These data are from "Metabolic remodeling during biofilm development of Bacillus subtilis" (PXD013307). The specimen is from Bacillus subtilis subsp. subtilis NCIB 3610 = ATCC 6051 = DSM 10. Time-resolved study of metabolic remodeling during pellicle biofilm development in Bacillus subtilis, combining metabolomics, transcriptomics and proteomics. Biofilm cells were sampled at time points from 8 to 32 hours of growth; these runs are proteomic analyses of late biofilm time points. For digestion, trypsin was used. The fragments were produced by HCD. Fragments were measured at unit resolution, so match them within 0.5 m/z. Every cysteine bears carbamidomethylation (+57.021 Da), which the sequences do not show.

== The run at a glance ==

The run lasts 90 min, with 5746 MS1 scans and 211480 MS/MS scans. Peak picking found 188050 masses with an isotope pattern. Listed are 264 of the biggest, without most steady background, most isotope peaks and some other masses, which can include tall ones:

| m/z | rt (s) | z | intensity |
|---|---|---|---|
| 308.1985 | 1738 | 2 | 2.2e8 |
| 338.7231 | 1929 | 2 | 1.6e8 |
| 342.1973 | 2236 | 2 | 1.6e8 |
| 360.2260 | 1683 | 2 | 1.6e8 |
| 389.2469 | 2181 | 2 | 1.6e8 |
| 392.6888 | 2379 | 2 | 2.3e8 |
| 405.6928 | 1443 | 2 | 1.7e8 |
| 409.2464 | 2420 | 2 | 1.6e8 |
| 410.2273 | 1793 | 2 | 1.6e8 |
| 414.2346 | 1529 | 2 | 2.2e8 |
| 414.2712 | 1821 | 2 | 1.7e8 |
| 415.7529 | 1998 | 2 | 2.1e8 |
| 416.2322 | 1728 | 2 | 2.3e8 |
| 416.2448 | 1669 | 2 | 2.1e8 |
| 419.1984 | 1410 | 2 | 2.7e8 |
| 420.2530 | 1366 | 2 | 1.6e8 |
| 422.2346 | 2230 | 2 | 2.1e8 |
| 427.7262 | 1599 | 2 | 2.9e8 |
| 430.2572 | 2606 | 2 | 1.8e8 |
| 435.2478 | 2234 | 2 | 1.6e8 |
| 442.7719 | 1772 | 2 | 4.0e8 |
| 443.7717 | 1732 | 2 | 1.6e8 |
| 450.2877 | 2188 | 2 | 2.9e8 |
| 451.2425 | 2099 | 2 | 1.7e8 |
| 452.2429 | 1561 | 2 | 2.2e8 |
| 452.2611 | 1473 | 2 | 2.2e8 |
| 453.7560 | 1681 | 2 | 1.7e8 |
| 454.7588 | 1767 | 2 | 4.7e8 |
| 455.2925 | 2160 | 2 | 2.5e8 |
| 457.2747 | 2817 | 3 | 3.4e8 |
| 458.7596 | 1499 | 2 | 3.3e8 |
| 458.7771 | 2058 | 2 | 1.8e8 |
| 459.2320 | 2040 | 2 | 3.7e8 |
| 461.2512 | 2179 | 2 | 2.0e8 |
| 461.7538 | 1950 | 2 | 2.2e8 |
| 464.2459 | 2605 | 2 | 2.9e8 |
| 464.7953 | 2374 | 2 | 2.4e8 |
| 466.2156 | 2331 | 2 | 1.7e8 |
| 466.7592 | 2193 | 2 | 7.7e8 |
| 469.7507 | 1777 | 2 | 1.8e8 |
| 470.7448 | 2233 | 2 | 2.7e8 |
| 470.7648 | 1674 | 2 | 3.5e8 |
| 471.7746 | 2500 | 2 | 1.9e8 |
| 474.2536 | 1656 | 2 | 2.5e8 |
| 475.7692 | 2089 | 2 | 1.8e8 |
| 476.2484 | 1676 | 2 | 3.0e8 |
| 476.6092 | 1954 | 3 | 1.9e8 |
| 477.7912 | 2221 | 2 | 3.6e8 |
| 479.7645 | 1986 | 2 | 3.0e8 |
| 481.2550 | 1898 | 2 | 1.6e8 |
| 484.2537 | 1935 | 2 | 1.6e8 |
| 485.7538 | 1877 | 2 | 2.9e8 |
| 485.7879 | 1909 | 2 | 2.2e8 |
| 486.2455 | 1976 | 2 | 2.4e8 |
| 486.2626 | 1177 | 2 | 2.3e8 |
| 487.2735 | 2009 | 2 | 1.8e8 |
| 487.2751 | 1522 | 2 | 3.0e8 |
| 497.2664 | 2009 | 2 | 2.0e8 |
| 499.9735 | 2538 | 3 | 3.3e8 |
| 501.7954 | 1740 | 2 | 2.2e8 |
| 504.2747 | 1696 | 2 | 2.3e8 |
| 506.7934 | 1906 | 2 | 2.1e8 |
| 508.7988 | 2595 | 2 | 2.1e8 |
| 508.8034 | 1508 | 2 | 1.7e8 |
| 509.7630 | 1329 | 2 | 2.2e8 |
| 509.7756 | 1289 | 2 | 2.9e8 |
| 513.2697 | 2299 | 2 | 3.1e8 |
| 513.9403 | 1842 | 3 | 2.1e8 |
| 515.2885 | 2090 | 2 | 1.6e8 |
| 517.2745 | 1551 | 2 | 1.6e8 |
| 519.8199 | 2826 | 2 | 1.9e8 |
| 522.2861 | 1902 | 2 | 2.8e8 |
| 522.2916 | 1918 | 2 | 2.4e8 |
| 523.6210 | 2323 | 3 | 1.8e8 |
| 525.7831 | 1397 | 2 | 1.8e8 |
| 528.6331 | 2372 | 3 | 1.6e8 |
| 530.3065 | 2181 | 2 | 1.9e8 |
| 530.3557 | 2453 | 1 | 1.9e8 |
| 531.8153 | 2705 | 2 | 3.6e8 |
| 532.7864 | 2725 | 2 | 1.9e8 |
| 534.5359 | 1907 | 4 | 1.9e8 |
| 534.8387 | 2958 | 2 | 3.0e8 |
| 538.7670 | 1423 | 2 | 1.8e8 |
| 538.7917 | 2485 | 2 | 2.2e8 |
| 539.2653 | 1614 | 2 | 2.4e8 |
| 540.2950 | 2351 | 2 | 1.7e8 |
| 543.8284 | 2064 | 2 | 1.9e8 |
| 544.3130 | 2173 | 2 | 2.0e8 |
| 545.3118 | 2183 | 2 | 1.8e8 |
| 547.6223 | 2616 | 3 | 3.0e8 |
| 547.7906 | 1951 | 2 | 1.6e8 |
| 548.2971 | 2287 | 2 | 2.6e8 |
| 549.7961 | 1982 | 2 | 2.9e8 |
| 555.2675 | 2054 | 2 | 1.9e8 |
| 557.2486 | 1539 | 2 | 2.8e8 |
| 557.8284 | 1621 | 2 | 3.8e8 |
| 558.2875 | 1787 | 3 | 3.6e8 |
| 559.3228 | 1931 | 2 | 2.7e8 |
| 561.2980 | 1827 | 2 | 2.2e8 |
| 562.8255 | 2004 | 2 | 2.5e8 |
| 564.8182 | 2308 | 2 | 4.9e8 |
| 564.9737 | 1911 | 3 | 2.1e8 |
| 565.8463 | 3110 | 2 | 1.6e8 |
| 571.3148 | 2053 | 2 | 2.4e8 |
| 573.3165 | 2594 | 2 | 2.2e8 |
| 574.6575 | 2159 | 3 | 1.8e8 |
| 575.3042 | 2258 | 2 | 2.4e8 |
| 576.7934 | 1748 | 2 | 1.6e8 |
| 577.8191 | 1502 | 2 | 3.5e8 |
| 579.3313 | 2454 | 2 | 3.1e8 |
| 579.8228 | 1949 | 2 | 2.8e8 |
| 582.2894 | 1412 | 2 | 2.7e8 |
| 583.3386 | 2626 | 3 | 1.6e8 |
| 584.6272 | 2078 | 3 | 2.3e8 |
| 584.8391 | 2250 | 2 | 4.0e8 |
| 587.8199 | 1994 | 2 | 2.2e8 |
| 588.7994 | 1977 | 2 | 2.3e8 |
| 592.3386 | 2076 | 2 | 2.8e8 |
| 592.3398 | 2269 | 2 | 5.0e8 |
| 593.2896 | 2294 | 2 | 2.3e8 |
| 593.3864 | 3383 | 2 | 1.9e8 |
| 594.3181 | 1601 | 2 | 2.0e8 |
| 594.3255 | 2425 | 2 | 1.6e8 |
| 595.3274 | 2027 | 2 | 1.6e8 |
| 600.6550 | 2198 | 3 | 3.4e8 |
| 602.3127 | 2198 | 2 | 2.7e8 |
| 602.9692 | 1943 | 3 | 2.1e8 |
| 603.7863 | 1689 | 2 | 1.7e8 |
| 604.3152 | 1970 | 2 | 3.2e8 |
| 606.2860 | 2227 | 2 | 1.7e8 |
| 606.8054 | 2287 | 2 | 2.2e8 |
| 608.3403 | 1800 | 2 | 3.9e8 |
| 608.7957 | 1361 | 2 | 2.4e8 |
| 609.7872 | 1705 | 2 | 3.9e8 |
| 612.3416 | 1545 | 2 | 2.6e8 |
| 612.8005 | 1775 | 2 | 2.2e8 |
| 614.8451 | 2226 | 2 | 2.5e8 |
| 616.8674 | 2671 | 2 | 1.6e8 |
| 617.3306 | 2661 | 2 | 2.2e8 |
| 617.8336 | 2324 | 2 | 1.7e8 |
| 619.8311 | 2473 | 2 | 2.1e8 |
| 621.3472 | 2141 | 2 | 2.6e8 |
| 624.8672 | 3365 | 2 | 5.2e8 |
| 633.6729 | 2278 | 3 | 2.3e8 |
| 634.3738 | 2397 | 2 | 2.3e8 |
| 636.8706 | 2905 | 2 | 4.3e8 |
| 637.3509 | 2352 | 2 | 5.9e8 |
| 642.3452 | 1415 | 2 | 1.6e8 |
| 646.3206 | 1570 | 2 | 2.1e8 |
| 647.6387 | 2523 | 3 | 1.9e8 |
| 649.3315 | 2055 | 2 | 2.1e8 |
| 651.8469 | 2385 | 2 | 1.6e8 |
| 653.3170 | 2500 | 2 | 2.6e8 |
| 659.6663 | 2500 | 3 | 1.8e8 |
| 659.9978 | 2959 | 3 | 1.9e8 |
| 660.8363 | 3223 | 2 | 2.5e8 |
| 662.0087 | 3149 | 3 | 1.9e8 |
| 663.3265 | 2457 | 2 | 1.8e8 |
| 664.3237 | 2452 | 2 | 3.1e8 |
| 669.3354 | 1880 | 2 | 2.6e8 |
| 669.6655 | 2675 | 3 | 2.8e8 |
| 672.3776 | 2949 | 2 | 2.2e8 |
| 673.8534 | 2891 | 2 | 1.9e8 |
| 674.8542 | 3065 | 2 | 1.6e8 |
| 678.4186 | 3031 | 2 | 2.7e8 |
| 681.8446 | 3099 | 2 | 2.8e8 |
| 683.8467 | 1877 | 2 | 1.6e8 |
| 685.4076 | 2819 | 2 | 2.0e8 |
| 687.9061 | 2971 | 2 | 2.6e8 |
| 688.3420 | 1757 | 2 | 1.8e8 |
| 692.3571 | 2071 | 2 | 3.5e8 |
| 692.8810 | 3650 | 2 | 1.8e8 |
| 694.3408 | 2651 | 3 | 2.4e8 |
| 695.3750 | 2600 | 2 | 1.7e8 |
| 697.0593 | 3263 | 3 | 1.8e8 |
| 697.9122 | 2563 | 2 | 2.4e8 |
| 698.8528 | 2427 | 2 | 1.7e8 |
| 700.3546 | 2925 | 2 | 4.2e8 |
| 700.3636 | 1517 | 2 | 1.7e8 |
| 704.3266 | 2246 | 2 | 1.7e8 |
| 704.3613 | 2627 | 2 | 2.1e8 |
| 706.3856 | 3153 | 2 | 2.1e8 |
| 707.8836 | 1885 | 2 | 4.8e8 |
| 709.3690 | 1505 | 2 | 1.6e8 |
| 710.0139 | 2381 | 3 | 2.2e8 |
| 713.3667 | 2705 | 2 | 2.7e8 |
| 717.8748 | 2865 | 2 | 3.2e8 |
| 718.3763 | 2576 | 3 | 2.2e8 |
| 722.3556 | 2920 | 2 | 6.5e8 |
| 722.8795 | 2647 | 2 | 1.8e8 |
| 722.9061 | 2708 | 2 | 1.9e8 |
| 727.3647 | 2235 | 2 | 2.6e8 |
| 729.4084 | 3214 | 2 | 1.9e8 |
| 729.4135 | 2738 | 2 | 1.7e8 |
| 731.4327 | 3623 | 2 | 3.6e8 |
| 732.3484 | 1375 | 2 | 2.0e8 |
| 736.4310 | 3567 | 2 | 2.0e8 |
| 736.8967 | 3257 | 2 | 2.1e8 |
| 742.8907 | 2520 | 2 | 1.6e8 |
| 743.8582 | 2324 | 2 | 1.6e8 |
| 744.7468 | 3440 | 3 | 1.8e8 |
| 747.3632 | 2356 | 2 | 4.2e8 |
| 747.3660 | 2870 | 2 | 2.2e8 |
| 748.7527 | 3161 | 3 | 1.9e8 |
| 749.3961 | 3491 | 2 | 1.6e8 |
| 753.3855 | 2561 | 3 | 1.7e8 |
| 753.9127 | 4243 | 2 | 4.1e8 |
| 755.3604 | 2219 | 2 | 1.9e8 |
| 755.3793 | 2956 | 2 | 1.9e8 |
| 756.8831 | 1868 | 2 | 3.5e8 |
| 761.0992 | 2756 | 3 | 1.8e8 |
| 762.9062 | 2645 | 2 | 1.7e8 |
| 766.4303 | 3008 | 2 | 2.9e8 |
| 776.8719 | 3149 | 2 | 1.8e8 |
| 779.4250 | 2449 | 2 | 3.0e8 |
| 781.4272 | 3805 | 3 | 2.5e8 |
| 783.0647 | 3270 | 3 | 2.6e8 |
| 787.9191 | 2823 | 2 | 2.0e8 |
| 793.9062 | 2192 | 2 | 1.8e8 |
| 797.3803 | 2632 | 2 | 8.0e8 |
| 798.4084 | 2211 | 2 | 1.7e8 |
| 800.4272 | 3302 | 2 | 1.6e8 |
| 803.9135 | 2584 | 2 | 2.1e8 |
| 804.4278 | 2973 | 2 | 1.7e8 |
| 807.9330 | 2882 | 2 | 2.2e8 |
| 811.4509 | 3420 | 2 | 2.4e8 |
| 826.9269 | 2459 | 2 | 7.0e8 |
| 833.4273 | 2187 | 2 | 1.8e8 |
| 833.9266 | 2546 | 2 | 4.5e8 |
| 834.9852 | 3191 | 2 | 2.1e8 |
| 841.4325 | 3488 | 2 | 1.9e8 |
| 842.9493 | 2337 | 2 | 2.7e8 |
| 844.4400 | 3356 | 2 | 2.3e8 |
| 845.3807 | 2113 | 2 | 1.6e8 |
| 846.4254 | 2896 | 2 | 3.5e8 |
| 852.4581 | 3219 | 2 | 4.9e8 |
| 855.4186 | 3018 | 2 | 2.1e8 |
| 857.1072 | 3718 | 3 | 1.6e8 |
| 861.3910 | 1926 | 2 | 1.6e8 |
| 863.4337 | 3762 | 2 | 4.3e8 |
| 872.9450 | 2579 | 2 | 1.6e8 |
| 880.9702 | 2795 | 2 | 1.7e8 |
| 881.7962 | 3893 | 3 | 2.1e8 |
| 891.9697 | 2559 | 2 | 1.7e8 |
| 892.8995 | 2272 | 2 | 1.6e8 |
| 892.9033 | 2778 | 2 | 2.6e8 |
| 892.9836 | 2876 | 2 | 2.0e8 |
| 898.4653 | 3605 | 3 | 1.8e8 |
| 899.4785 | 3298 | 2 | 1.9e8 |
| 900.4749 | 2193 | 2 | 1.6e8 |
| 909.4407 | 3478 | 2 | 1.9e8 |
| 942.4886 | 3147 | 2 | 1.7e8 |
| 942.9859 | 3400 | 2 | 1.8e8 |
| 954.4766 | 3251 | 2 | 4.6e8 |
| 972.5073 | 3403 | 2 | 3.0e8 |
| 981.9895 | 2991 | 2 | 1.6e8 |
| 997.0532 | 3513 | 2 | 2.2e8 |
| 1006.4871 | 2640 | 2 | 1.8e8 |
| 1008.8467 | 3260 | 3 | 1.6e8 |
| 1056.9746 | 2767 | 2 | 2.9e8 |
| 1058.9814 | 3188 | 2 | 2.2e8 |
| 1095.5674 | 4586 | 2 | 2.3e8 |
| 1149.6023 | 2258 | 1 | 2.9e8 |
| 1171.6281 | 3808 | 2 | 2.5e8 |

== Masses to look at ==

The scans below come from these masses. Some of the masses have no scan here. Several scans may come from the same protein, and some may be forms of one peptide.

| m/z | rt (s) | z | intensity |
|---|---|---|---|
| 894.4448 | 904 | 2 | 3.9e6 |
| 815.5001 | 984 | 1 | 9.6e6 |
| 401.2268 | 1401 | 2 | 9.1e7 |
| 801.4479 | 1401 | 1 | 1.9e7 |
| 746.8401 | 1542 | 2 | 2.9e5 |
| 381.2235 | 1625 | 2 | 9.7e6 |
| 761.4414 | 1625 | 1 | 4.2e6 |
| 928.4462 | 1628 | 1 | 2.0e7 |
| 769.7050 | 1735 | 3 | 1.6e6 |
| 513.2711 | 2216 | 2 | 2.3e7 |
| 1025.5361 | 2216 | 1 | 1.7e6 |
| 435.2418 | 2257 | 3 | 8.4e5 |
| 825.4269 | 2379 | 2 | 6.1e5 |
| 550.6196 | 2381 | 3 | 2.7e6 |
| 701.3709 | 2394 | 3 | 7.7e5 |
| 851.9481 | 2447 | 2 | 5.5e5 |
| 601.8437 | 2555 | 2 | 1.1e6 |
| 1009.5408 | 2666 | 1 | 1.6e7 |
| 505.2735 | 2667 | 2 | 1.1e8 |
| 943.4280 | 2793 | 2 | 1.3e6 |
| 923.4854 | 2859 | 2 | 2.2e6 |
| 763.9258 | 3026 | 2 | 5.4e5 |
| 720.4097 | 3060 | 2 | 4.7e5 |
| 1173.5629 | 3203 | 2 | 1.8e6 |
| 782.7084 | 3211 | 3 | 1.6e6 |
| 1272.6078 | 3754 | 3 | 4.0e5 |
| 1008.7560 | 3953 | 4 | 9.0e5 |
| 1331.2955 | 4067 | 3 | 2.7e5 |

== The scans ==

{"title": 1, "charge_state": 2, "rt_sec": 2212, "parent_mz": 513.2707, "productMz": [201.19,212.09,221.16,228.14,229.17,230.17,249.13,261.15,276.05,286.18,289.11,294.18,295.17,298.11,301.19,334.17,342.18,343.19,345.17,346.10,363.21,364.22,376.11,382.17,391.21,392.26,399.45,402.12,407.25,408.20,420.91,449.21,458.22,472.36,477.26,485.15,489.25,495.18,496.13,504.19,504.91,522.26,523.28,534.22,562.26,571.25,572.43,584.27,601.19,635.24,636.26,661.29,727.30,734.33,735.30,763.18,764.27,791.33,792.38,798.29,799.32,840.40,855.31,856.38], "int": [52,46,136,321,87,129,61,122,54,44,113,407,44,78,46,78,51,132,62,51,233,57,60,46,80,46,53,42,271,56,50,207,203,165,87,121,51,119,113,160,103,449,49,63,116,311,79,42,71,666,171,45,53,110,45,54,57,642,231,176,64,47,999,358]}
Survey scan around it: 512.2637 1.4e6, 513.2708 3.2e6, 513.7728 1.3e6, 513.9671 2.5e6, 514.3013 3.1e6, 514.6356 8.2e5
Proposed peptide: GLGYIDIM(ox)K
Confidence: 0.99
Peak identities: 228.14 b3; 276.05 y2-H2O; 294.18 y2; 363.21 a4; 391.21 b4; 407.25 y3; 408.20 y3 13C; 522.26 y4; 523.28 y4 13C; 601.19 b6-H2O; 635.24 y5; 636.26 y5 13C; 798.29 y6; 799.32 y6 13C; 855.31 y7; 856.38 y7 13C

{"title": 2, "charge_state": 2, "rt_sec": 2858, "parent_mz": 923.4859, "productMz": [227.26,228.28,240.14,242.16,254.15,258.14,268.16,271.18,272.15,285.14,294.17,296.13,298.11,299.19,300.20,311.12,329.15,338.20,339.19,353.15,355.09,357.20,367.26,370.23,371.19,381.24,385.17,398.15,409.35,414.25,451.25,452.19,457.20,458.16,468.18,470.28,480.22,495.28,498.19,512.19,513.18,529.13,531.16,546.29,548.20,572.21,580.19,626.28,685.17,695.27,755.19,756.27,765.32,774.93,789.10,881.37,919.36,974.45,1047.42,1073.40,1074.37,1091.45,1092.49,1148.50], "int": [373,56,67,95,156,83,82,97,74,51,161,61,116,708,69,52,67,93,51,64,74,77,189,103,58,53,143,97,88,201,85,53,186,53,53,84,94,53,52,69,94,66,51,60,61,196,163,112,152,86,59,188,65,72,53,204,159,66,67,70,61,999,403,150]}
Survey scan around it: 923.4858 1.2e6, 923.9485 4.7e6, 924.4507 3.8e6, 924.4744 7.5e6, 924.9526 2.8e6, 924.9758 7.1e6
Proposed peptide: LLASLQEPIGEDELYR
Confidence: 0.99
Peak identities: 227.26 b2; 298.11 b3; 338.20 y2; 357.20 a4; 367.26 b4-H2O; 385.17 b4; 451.25 y3; 470.28 a5; 480.22 b5-H2O; 498.19 b5; 546.29 y9^2+; 580.19 y4; 626.28 b6; 695.27 y5; 774.93 y13^2+; 881.37 y7; 1073.40 y9-H2O; 1091.45 y9; 1092.49 y9 13C

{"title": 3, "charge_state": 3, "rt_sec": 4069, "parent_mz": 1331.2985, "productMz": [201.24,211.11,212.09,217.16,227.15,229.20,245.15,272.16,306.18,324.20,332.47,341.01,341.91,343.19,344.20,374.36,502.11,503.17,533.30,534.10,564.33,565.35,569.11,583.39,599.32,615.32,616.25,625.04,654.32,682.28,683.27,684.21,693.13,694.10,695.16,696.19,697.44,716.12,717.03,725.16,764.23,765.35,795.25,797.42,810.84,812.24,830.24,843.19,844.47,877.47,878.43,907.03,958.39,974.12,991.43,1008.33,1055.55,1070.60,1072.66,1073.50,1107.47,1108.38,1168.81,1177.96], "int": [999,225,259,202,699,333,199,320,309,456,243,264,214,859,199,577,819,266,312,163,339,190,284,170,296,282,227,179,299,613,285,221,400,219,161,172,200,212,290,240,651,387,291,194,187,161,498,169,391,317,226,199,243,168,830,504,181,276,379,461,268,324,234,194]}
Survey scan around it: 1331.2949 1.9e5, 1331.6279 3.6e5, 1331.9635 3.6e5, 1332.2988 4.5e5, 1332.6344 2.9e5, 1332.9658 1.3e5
Proposed peptide: DINPEFQIGAMVSHVPIYPFSSNPEDVMLAEEEMR
Confidence: 0.90
Peak identities: 201.24 a2; 211.11 b2-H2O; 229.20 b2; 306.18 y2; 343.19 b3; 564.33 y4; 569.11 b5; 693.13 y5; 694.10 y5 13C; 764.23 y6; 765.35 y6 13C; 844.47 b7; 877.47 y7; 878.43 y7 13C; 991.43 y17^2+; 1008.33 y8; 1072.66 y18^2+; 1107.47 y9; 1177.96 y20^2+

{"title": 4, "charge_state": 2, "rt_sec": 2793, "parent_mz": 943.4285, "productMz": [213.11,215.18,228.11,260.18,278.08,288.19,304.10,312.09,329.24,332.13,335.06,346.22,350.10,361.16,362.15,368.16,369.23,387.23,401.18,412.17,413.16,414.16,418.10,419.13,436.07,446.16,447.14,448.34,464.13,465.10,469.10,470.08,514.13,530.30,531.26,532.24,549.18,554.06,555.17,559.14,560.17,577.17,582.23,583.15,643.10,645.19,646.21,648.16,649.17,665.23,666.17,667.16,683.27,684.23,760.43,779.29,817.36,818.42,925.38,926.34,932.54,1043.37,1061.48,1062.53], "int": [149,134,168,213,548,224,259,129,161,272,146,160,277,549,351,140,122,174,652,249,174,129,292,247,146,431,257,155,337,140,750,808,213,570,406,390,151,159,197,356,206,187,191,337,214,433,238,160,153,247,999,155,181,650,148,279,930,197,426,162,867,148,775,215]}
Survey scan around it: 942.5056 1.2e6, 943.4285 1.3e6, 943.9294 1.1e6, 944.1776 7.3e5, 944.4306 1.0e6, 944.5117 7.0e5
Proposed peptide: EGYNITFEDGDDEILR
Confidence: 0.99
Peak identities: 288.19 y2; 332.13 b3-H2O; 350.10 b3; 401.18 y3; 436.07 a4; 446.16 b4-H2O; 464.13 b4; 465.10 b4 13C; 530.30 y4; 549.18 a5; 559.14 b5-H2O; 577.17 b5; 645.19 y5; 646.21 y5 13C; 760.43 y6; 817.36 y7; 818.42 y7 13C; 932.54 y8; 1061.48 y9; 1062.53 y9 13C

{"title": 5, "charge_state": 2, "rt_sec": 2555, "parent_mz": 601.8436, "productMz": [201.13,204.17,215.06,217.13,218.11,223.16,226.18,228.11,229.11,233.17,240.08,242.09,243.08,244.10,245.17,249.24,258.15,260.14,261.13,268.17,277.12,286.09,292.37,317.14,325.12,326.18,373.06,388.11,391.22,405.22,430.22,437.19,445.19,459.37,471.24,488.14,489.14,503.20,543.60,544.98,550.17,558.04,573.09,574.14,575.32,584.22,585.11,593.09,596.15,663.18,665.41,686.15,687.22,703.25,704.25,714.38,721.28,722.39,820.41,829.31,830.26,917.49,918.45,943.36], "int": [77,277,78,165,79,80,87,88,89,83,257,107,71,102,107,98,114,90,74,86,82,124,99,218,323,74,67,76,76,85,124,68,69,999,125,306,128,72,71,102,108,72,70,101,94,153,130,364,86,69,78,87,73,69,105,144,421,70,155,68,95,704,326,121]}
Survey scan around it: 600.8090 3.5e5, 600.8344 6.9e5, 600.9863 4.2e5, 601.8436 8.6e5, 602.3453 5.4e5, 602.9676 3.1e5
Proposed peptide: EGVPVQYIIGK
Confidence: 0.99
Peak identities: 204.17 y2; 258.15 a3; 286.09 b3; 317.14 y3; 430.22 y4; 459.37 y8^2+; 593.09 prec-H2O^2+; 703.25 y6-H2O; 721.28 y6; 722.39 y6 13C; 820.41 y7; 917.49 y8; 918.45 y8 13C

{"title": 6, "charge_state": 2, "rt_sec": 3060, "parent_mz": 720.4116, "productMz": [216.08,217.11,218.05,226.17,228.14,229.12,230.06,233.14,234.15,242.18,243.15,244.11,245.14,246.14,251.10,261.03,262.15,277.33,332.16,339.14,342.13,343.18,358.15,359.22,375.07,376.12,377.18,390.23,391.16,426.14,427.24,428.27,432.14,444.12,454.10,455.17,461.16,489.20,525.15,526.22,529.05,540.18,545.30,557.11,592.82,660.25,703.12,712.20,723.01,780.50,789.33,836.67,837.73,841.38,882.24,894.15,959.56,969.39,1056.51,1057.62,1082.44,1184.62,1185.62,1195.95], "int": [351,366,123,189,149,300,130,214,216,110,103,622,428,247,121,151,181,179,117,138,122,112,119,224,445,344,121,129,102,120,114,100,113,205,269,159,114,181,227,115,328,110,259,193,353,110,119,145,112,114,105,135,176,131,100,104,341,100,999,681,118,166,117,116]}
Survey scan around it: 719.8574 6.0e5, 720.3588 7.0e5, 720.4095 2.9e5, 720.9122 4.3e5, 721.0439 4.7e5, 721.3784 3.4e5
Proposed peptide: none found

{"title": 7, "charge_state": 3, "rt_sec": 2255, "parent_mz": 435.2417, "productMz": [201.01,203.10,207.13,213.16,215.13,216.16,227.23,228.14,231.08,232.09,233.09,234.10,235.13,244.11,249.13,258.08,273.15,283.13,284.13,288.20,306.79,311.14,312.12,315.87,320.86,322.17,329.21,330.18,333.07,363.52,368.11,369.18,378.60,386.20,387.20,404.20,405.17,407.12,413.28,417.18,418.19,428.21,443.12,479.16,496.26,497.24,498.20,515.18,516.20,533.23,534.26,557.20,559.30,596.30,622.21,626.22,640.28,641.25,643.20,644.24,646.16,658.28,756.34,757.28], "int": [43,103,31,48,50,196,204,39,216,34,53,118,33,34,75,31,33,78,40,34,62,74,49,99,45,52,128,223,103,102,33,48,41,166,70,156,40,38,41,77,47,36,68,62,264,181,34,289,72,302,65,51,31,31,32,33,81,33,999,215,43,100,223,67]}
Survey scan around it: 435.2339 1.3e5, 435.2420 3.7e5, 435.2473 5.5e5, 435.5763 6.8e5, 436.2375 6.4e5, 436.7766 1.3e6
Proposed peptide: TEVLNTLEGLSK
Confidence: 0.99
Peak identities: 203.10 a2; 216.16 y2-H2O; 231.08 b2; 234.10 y2; 329.21 y3-H2O; 330.18 b3 or y3-NH3; 386.20 b7^2+ or y4-H2O; 404.20 y4; 405.17 y4 13C; 443.12 b4; 515.18 y5-H2O; 533.23 y5; 534.26 y5 13C; 557.20 b5; 640.28 b6-H2O; 658.28 b6

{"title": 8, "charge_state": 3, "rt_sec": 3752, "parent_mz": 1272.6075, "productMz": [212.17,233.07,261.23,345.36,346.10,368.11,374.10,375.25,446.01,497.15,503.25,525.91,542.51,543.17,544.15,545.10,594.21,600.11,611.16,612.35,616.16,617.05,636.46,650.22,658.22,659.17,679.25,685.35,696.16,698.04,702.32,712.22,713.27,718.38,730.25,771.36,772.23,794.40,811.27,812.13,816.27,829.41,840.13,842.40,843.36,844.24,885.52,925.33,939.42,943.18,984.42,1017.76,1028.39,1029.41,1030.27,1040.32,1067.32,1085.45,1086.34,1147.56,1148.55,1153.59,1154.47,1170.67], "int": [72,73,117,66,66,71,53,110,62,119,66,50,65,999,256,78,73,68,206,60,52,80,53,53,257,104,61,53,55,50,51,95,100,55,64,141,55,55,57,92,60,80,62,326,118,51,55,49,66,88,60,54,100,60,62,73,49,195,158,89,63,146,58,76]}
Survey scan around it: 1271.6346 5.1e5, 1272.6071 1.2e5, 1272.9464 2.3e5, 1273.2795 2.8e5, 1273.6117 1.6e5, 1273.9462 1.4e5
Proposed peptide: NDNTGDIVNGGLPNGVENPYITSSDWGWAIDPTGLR isolated at M+1
Confidence: 0.80
Other candidates: NDNTGDIVNGGLPN(deam)GVENPYITSSDWGWAIDPTGLR, probability 0.05
The 1 Da shift has two readings: isotope or deamidation.
Peak identities for the first candidate: 543.17 y5; 544.15 y5 13C; 600.11 b6-NH3; 617.05 b6; 658.22 y6; 659.17 y6 13C; 712.22 b7-H2O; 730.25 b7; 771.36 y7; 772.23 y7 13C; 811.27 b8-H2O; 812.13 b8-NH3; 842.40 y8; 843.36 y8 13C; 925.33 b9-H2O; 939.42 b19^2+; 943.18 b9; 1028.39 y9; 1029.41 y9 13C; 1040.32 b11-NH3; 1085.45 y10; 1086.34 y10 13C

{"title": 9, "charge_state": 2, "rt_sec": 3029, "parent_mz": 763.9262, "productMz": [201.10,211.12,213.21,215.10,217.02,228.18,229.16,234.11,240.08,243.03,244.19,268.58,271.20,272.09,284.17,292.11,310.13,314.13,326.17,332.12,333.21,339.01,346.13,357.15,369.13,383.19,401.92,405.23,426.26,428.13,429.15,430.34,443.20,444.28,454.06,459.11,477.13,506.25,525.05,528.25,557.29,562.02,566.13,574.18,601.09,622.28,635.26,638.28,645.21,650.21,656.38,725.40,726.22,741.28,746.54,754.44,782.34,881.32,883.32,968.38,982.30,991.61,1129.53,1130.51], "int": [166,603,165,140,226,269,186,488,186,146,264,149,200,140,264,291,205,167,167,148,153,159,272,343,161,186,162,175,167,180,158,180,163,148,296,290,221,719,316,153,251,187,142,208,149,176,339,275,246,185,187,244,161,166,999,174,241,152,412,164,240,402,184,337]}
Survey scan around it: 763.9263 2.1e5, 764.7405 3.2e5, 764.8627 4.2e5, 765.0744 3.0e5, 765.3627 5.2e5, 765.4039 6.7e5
Proposed peptide: (pyro)-QNLDALKDSLLVKS
Confidence: 0.90
Peak identities: 217.02 y2-NH3; 234.11 y2; 333.21 y3; 339.01 b3; 426.26 a4; 428.13 y4-H2O; 454.06 b4; 525.05 b5; 638.28 b6; 881.32 b8; 968.38 b9

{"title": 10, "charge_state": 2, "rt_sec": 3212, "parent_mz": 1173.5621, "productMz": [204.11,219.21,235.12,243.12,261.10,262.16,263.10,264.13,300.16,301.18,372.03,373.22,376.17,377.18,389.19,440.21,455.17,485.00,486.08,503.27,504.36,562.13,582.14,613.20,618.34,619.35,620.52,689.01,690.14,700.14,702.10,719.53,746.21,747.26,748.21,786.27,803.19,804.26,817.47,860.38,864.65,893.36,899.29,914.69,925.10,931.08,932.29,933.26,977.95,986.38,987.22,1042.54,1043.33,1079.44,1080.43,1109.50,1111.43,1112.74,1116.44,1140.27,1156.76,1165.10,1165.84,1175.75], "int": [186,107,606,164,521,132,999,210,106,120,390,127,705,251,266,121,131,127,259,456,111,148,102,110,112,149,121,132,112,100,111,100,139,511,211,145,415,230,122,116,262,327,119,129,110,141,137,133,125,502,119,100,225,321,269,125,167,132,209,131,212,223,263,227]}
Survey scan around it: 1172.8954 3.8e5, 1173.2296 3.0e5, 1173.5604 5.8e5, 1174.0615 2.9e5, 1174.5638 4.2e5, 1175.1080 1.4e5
Proposed peptide: DFLWGGALAAHQFEGGWNQGGK
Confidence: 0.99
Peak identities: 204.11 y2; 235.12 a2; 243.12 y3-H2O; 261.10 y3; 263.10 b2; 376.17 b3; 377.18 b3 13C; 389.19 y4; 503.27 y5; 504.36 y5 13C; 562.13 b4; 619.35 b5; 746.21 y7; 747.26 b7; 748.21 b7 13C; 803.19 y8; 804.26 y8 13C; 860.38 b8; 893.36 y18^2+; 986.38 y19^2+; 1042.54 y20^2+; 1079.44 y10; 1080.43 y10 13C

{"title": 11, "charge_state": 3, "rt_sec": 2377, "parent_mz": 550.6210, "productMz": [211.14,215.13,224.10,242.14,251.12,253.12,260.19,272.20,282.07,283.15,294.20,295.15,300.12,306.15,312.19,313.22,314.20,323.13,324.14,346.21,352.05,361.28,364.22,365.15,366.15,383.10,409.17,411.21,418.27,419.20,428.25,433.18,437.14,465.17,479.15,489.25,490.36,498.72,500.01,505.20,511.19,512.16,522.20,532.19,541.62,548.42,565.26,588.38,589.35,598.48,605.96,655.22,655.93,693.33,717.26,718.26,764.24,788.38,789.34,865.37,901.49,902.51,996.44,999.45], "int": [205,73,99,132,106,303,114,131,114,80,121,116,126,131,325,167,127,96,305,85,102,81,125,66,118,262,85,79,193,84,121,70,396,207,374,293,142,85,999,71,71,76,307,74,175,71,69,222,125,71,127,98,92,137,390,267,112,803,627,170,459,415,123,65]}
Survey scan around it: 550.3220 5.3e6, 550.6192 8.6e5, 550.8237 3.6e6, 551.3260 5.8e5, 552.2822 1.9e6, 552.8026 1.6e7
Proposed peptide: GPSVVDVMTAGAHGVPR
Confidence: 0.99
Peak identities: 224.10 b3-H2O; 242.14 b3; 272.20 y2; 323.13 b4-H2O; 366.15 y11^3+; 383.10 y8^2+; 411.21 y4-NH3; 428.25 y4; 433.18 y9^2+; 479.15 b10^2+; 498.72 y10^2+ or b11-H2O^2+; 565.26 y5; 605.96 y12^2+; 655.22 y13^2+; 693.33 y7; 764.24 y8; 865.37 y9; 996.44 y10

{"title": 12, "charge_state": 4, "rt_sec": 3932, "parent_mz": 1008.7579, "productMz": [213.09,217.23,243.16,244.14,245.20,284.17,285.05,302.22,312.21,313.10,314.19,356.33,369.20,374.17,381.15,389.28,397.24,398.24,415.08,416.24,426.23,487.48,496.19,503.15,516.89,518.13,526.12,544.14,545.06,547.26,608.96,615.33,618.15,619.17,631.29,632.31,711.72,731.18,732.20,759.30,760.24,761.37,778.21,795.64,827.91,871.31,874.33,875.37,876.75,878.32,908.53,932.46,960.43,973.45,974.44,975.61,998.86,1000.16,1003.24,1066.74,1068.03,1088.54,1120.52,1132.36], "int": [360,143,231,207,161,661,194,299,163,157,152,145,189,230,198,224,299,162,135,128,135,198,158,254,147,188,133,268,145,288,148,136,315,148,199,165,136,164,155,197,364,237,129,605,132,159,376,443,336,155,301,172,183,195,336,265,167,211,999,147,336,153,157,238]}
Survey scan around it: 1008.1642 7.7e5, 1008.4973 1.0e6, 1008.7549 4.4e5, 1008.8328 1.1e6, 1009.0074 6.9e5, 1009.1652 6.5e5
Proposed peptide: not identified

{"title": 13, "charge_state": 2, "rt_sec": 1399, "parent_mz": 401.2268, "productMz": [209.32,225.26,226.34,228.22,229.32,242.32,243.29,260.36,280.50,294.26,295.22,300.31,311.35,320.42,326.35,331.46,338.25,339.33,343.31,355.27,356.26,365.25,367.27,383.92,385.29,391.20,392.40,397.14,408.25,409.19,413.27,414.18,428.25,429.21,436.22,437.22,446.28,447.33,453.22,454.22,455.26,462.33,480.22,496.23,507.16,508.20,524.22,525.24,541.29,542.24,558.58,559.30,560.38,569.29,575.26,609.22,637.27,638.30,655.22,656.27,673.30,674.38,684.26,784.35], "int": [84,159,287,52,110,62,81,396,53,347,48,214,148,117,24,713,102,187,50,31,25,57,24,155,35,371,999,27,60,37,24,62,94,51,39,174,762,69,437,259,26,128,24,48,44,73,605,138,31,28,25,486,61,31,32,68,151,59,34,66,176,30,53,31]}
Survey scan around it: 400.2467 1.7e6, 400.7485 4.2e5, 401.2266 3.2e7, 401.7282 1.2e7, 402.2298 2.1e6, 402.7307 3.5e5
Proposed peptide: QNLDALK
Confidence: 0.99
Peak identities: 225.26 b2-H2O; 243.29 b2 or y2-NH3; 260.36 y2; 331.46 y3; 338.25 b3-H2O; 339.33 b3-NH3; 392.40 prec-H2O^2+; 428.25 y4-H2O; 446.28 y4; 447.33 y4 13C; 453.22 b4-H2O; 524.22 b5-H2O; 541.29 y5-H2O; 559.30 y5; 560.38 y5 13C; 637.27 b6-H2O; 673.30 y6; 674.38 y6 13C

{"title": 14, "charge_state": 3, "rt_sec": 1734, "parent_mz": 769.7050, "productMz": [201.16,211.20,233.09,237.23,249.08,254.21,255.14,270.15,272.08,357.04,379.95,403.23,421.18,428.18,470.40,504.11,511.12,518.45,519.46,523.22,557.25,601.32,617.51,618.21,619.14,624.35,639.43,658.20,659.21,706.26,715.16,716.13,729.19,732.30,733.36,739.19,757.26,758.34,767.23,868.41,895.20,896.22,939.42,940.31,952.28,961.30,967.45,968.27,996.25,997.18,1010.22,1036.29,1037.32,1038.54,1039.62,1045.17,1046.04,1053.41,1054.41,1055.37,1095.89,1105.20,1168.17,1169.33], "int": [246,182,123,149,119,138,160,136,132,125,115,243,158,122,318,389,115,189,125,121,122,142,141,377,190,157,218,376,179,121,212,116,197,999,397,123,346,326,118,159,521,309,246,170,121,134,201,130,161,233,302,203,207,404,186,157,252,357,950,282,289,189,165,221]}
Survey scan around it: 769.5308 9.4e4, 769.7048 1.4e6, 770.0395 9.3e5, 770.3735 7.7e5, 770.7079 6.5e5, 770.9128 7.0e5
Proposed peptide: VTADDRVPLATDGTYNNTNNR
Confidence: 0.99
Peak identities: 201.16 b2; 272.08 b3; 403.23 y3; 504.11 y4; 618.21 y5; 619.14 y5 13C; 658.20 b6; 659.21 b6 13C; 715.16 y6-NH3; 716.13 y6-NH3 13C; 732.30 y6; 733.36 y6 13C; 757.26 b7; 895.20 y7; 896.22 y7 13C; 961.30 y17^2+; 967.45 b9; 968.27 b9 13C; 996.25 y8; 1010.22 b19^2+; 1036.29 y9-NH3; 1038.54 b10; 1039.62 b10 13C; 1053.41 y9; 1054.41 y19^2+

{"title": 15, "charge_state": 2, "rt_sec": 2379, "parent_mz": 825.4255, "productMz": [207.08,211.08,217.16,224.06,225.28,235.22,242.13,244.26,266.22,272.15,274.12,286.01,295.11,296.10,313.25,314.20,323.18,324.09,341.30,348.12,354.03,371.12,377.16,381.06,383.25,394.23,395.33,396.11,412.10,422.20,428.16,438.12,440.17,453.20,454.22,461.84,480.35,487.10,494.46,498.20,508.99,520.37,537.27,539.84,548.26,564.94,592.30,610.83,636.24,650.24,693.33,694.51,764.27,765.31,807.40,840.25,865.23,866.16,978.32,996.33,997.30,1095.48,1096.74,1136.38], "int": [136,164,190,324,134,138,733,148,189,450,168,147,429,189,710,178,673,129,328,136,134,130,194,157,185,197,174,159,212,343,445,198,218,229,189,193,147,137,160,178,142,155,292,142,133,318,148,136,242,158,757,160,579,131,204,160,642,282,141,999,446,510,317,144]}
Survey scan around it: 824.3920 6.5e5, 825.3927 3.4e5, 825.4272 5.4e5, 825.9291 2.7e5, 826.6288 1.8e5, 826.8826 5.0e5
Same neutral mass as scan 11, at another charge and at about the same time. Shared peaks include scan 11's b3, y2, y4, y5, y7, y8, y9 and y10.
Proposed peptide: GPSVVDVMTAGAHGVPR
Confidence: 0.99
Peak identities: 224.06 b3-H2O; 242.13 b3; 272.15 y2; 323.18 b4-H2O; 341.30 b4; 354.03 y3-NH3; 371.12 y3; 412.10 a5; 422.20 b5-H2O; 428.16 y4; 440.17 b5; 537.27 b6-H2O; 548.26 y11^2+ or y5-NH3; 564.94 y5; 636.24 y6 or b7-H2O; 693.33 y7; 694.51 y7 13C; 764.27 y8; 765.31 y8 13C; 865.23 y9; 866.16 y9 13C; 996.33 y10; 997.30 y10 13C; 1095.48 y11

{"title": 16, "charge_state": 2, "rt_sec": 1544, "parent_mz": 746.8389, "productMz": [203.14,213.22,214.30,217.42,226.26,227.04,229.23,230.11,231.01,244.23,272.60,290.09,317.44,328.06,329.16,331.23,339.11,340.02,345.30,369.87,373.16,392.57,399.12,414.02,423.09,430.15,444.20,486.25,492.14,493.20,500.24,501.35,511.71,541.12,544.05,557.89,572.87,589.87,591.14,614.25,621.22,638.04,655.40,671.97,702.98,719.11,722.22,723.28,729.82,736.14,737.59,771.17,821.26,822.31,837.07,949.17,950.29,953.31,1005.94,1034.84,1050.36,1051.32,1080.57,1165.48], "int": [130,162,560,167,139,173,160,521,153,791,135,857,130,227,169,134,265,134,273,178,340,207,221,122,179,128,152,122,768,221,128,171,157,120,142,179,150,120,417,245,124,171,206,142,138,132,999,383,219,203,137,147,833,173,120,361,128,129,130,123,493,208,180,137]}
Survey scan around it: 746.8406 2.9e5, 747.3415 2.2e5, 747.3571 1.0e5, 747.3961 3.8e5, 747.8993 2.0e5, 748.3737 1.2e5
Proposed peptide: NVNDTQVMVSDDR
Confidence: 0.99
Peak identities: 290.09 y2; 328.06 b3; 492.14 y4; 493.20 y4 13C; 544.05 b5; 591.14 y5; 722.22 y6; 723.28 y6 13C; 771.17 b7; 821.26 y7; 822.31 y7 13C; 949.17 y8; 950.29 y8 13C; 1050.36 y9; 1051.32 y9 13C; 1165.48 y10

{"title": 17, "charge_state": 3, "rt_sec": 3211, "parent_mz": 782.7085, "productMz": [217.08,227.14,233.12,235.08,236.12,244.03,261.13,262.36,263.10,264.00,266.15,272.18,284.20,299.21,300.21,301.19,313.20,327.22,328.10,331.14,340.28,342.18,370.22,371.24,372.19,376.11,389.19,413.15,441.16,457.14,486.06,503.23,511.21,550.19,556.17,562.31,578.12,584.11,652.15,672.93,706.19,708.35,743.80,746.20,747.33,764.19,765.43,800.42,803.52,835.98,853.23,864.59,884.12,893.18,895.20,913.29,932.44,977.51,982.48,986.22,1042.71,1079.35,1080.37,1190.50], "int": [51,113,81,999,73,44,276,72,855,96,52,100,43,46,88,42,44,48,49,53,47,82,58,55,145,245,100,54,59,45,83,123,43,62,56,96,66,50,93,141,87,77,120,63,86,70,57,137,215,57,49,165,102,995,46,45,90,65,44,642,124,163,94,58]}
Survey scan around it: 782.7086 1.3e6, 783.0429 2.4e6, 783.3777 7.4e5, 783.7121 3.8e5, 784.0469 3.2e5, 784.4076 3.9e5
The same neutral mass as scan 10, at another charge and at about the same time. Recurring here: scan 10's y4, y5, y7, y8, y10, y18^2+, y19^2+ and y20^2+.
Proposed peptide: DFLWGGALAAHQFEGGWNQGGK
Confidence: 0.99
Peak identities: 235.08 a2; 261.13 y3; 263.10 b2; 372.19 y4-NH3; 376.11 b3; 389.19 y4; 503.23 y5; 562.31 b4; 672.93 y12^2+; 743.80 y14^2+; 746.20 y7; 747.33 b7; 800.42 y15^2+; 803.52 y8; 835.98 y16^2+; 864.59 y17^2+; 884.12 y18-H2O^2+; 893.18 y18^2+; 932.44 y9; 986.22 y19^2+; 1042.71 y20^2+; 1079.35 y10; 1080.37 y10 13C; 1190.50 y11-NH3

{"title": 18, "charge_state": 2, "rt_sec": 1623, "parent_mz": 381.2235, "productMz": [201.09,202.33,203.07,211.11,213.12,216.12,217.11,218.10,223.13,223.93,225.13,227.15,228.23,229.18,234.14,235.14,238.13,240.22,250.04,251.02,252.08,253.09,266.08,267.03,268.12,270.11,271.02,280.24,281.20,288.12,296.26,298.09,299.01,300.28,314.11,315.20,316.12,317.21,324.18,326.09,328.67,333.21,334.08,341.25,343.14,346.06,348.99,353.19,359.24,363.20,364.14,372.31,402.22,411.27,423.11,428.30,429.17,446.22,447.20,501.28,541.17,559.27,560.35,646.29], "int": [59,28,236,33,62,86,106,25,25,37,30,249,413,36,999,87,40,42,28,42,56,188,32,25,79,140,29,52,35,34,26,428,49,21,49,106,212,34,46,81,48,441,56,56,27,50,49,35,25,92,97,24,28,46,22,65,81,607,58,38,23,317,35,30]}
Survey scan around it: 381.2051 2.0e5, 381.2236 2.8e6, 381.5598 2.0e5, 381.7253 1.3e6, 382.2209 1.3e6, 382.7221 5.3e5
Relative to scan 9, this peptide measures about 765.41 Da lighter. The peaks in common include scan 9's y2 and y3. Moved by the same mass: that scan's b9 to 203.07 (b2 here).
Proposed peptide: DSLLVKS
Confidence: 0.99
Peak identities: 203.07 b2; 216.12 y2-H2O; 217.11 y2-NH3; 234.14 y2; 288.12 a3; 298.09 b3-H2O; 315.20 y3-H2O; 316.12 b3; 333.21 y3; 411.27 b4-H2O; 428.30 y4-H2O; 429.17 b4; 446.22 y4; 447.20 y4 13C; 559.27 y5; 560.35 y5 13C; 646.29 y6

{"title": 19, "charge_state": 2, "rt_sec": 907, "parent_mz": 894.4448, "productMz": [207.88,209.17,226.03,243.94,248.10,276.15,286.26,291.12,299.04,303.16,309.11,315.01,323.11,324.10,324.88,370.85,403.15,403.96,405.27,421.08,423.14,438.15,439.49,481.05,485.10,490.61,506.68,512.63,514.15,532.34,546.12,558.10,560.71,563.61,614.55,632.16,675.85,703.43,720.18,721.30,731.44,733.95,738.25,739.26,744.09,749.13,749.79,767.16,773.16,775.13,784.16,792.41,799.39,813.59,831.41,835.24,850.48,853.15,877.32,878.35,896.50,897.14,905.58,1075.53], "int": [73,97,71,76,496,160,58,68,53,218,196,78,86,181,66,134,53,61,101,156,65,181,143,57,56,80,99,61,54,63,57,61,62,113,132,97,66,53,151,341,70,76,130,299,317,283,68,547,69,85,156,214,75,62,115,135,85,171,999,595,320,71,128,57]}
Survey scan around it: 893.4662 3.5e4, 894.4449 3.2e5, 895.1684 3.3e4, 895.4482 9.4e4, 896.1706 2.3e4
Proposed peptide: no peptide assigned

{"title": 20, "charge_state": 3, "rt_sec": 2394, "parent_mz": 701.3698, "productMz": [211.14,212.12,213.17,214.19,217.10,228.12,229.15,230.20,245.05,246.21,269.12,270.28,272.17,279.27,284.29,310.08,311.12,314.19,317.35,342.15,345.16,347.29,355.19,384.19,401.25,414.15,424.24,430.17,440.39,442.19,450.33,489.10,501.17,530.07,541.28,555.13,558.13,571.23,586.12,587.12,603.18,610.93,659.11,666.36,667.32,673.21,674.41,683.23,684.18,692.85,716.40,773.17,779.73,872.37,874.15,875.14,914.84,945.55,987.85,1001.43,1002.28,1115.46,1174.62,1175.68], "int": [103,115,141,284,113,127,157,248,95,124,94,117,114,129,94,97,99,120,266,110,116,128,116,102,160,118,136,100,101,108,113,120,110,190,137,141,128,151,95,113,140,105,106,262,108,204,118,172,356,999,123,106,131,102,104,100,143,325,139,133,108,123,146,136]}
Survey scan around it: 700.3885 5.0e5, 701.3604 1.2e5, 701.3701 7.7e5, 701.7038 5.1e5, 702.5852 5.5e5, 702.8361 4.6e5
Proposed peptide: NVNDTQVMVSDDRVVIAVK
Confidence: 0.99
Peak identities: 214.19 b2; 246.21 y2; 317.35 y3; 401.25 y11^3+; 430.17 y4; 666.36 y12^2+; 1001.43 b9; 1002.28 b9 13C

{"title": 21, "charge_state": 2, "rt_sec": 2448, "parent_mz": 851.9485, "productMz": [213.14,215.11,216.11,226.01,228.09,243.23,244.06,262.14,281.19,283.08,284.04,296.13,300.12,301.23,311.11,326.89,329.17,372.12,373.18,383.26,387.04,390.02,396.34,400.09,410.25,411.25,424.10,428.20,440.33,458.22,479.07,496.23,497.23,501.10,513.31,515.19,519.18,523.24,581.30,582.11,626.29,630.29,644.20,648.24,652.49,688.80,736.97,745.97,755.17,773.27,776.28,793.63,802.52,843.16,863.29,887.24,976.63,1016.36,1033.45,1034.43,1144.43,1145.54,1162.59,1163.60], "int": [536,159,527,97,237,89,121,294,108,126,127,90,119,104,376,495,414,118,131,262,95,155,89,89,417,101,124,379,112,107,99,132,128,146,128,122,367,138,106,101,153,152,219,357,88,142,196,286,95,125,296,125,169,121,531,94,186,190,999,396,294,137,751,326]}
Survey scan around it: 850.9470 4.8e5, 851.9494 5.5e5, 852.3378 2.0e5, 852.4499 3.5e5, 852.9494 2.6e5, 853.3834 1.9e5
Proposed peptide: VLNTLEGLSKEEQDK
Confidence: 0.99
Peak identities: 213.14 b2; 244.06 y2-H2O; 262.14 y2; 372.12 y3-H2O; 390.02 y3; 410.25 b4-H2O; 428.20 b4; 513.31 a5; 519.18 y4; 523.24 b5-H2O; 648.24 y5; 688.80 y12^2+; 745.97 y13^2+; 776.28 y6; 802.52 y14^2+; 843.16 prec-H2O^2+; 863.29 y7; 1033.45 y9; 1034.43 y9 13C; 1162.59 y10; 1163.60 y10 13C

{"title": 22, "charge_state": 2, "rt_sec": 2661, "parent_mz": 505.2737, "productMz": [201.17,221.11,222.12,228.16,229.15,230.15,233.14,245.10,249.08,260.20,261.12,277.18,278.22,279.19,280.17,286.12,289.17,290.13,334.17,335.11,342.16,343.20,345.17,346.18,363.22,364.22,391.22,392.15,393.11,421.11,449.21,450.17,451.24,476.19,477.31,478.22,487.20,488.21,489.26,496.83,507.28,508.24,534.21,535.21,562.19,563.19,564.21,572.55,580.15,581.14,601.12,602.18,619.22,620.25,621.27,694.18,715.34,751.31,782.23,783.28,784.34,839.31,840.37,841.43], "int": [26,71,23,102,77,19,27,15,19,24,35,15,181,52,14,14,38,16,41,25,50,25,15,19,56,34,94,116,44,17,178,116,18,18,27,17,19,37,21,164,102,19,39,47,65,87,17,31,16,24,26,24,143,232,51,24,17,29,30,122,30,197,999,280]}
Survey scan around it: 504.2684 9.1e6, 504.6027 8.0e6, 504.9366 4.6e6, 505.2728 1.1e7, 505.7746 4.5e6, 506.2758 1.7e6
Relative to scan 1, the neutral mass is about 15.99 Da lighter. Shared peaks include that scan's b3. Moved by the same mass: scan 1's y2 to 278.22, y7 to 839.31.
Proposed peptide: GLGYIDIMK
Confidence: 0.99
Peak identities: 228.16 b3; 260.20 y2-H2O; 261.12 y2-NH3; 278.22 y2; 363.22 a4; 391.22 y3 or b4; 392.15 y6^2+; 488.21 y4-H2O; 619.22 b6 or y5; 839.31 y7

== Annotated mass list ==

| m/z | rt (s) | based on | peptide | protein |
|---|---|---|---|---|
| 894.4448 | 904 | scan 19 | unlabelled | - |
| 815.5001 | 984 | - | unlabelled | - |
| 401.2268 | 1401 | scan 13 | QNLDALK | znuA |
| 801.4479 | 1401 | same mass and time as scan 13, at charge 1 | QNLDALK | znuA |
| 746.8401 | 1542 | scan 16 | NVNDTQVMVSDDR | coxA |
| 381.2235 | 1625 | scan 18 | DSLLVKS | znuA |
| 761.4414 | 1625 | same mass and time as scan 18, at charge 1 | DSLLVKS | znuA |
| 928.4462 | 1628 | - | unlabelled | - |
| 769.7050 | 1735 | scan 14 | VTADDRVPLATDGTYNNTNNR | coxA |
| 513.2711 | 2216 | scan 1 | GLGYIDIM(ox)K | znuA |
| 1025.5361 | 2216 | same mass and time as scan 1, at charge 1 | GLGYIDIM(ox)K | znuA |
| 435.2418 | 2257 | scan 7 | TEVLNTLEGLSK | znuA |
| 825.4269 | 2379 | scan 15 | GPSVVDVMTAGAHGVPR | bglA |
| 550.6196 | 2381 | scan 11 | GPSVVDVMTAGAHGVPR | bglA |
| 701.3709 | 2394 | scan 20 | NVNDTQVMVSDDRVVIAVK | coxA |
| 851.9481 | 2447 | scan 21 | VLNTLEGLSKEEQDK | znuA |
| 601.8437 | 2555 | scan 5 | EGVPVQYIIGK | prmC |
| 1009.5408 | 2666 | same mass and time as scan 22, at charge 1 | GLGYIDIMK | znuA |
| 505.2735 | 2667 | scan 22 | GLGYIDIMK | znuA |
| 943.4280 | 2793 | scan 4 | EGYNITFEDGDDEILR | bglA |
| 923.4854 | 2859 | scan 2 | LLASLQEPIGEDELYR | prmC |
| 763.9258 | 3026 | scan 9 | (pyro)-QNLDALKDSLLVKS | znuA |
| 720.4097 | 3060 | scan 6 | unlabelled | - |
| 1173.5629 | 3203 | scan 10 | DFLWGGALAAHQFEGGWNQGGK | bglA |
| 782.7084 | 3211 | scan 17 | DFLWGGALAAHQFEGGWNQGGK | bglA |
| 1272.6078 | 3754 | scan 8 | NDNTGDIVNGGLPNGVENPYITSSDWGWAIDPTGLR isolated at M+1 (uncertain) | bglA |
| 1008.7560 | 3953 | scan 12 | unlabelled | - |
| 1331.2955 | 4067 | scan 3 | DINPEFQIGAMVSHVPIYPFSSNPEDVMLAEEEMR | bglA |

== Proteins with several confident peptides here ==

- Scans 1, 7, 9, 13, 18, 21 and 22: 6 peptides of High-affinity zinc uptake system protein ZnuA (znuA, O34966). These scans cover residues 280-319 of its 319 residues.
- Scans 2 and 5: 2 peptides of Release factor glutamine methyltransferase (prmC, P45873). These scans cover residues 40-55 and 65-75 of its 288 residues.
- Scans 3, 4, 8, 10, 11, 15 and 17: 5 peptides of Aryl-phospho-beta-D-glucosidase BglA (bglA, P42973). These scans cover residues 7-45, 227-261, 286-301 and 324-359 of its 479 residues.
- Scans 14, 16 and 20: 3 peptides of Sporulation cortex protein CoxA (coxA, P94446). These scans cover residues 84-104 and 136-154 of its 198 residues.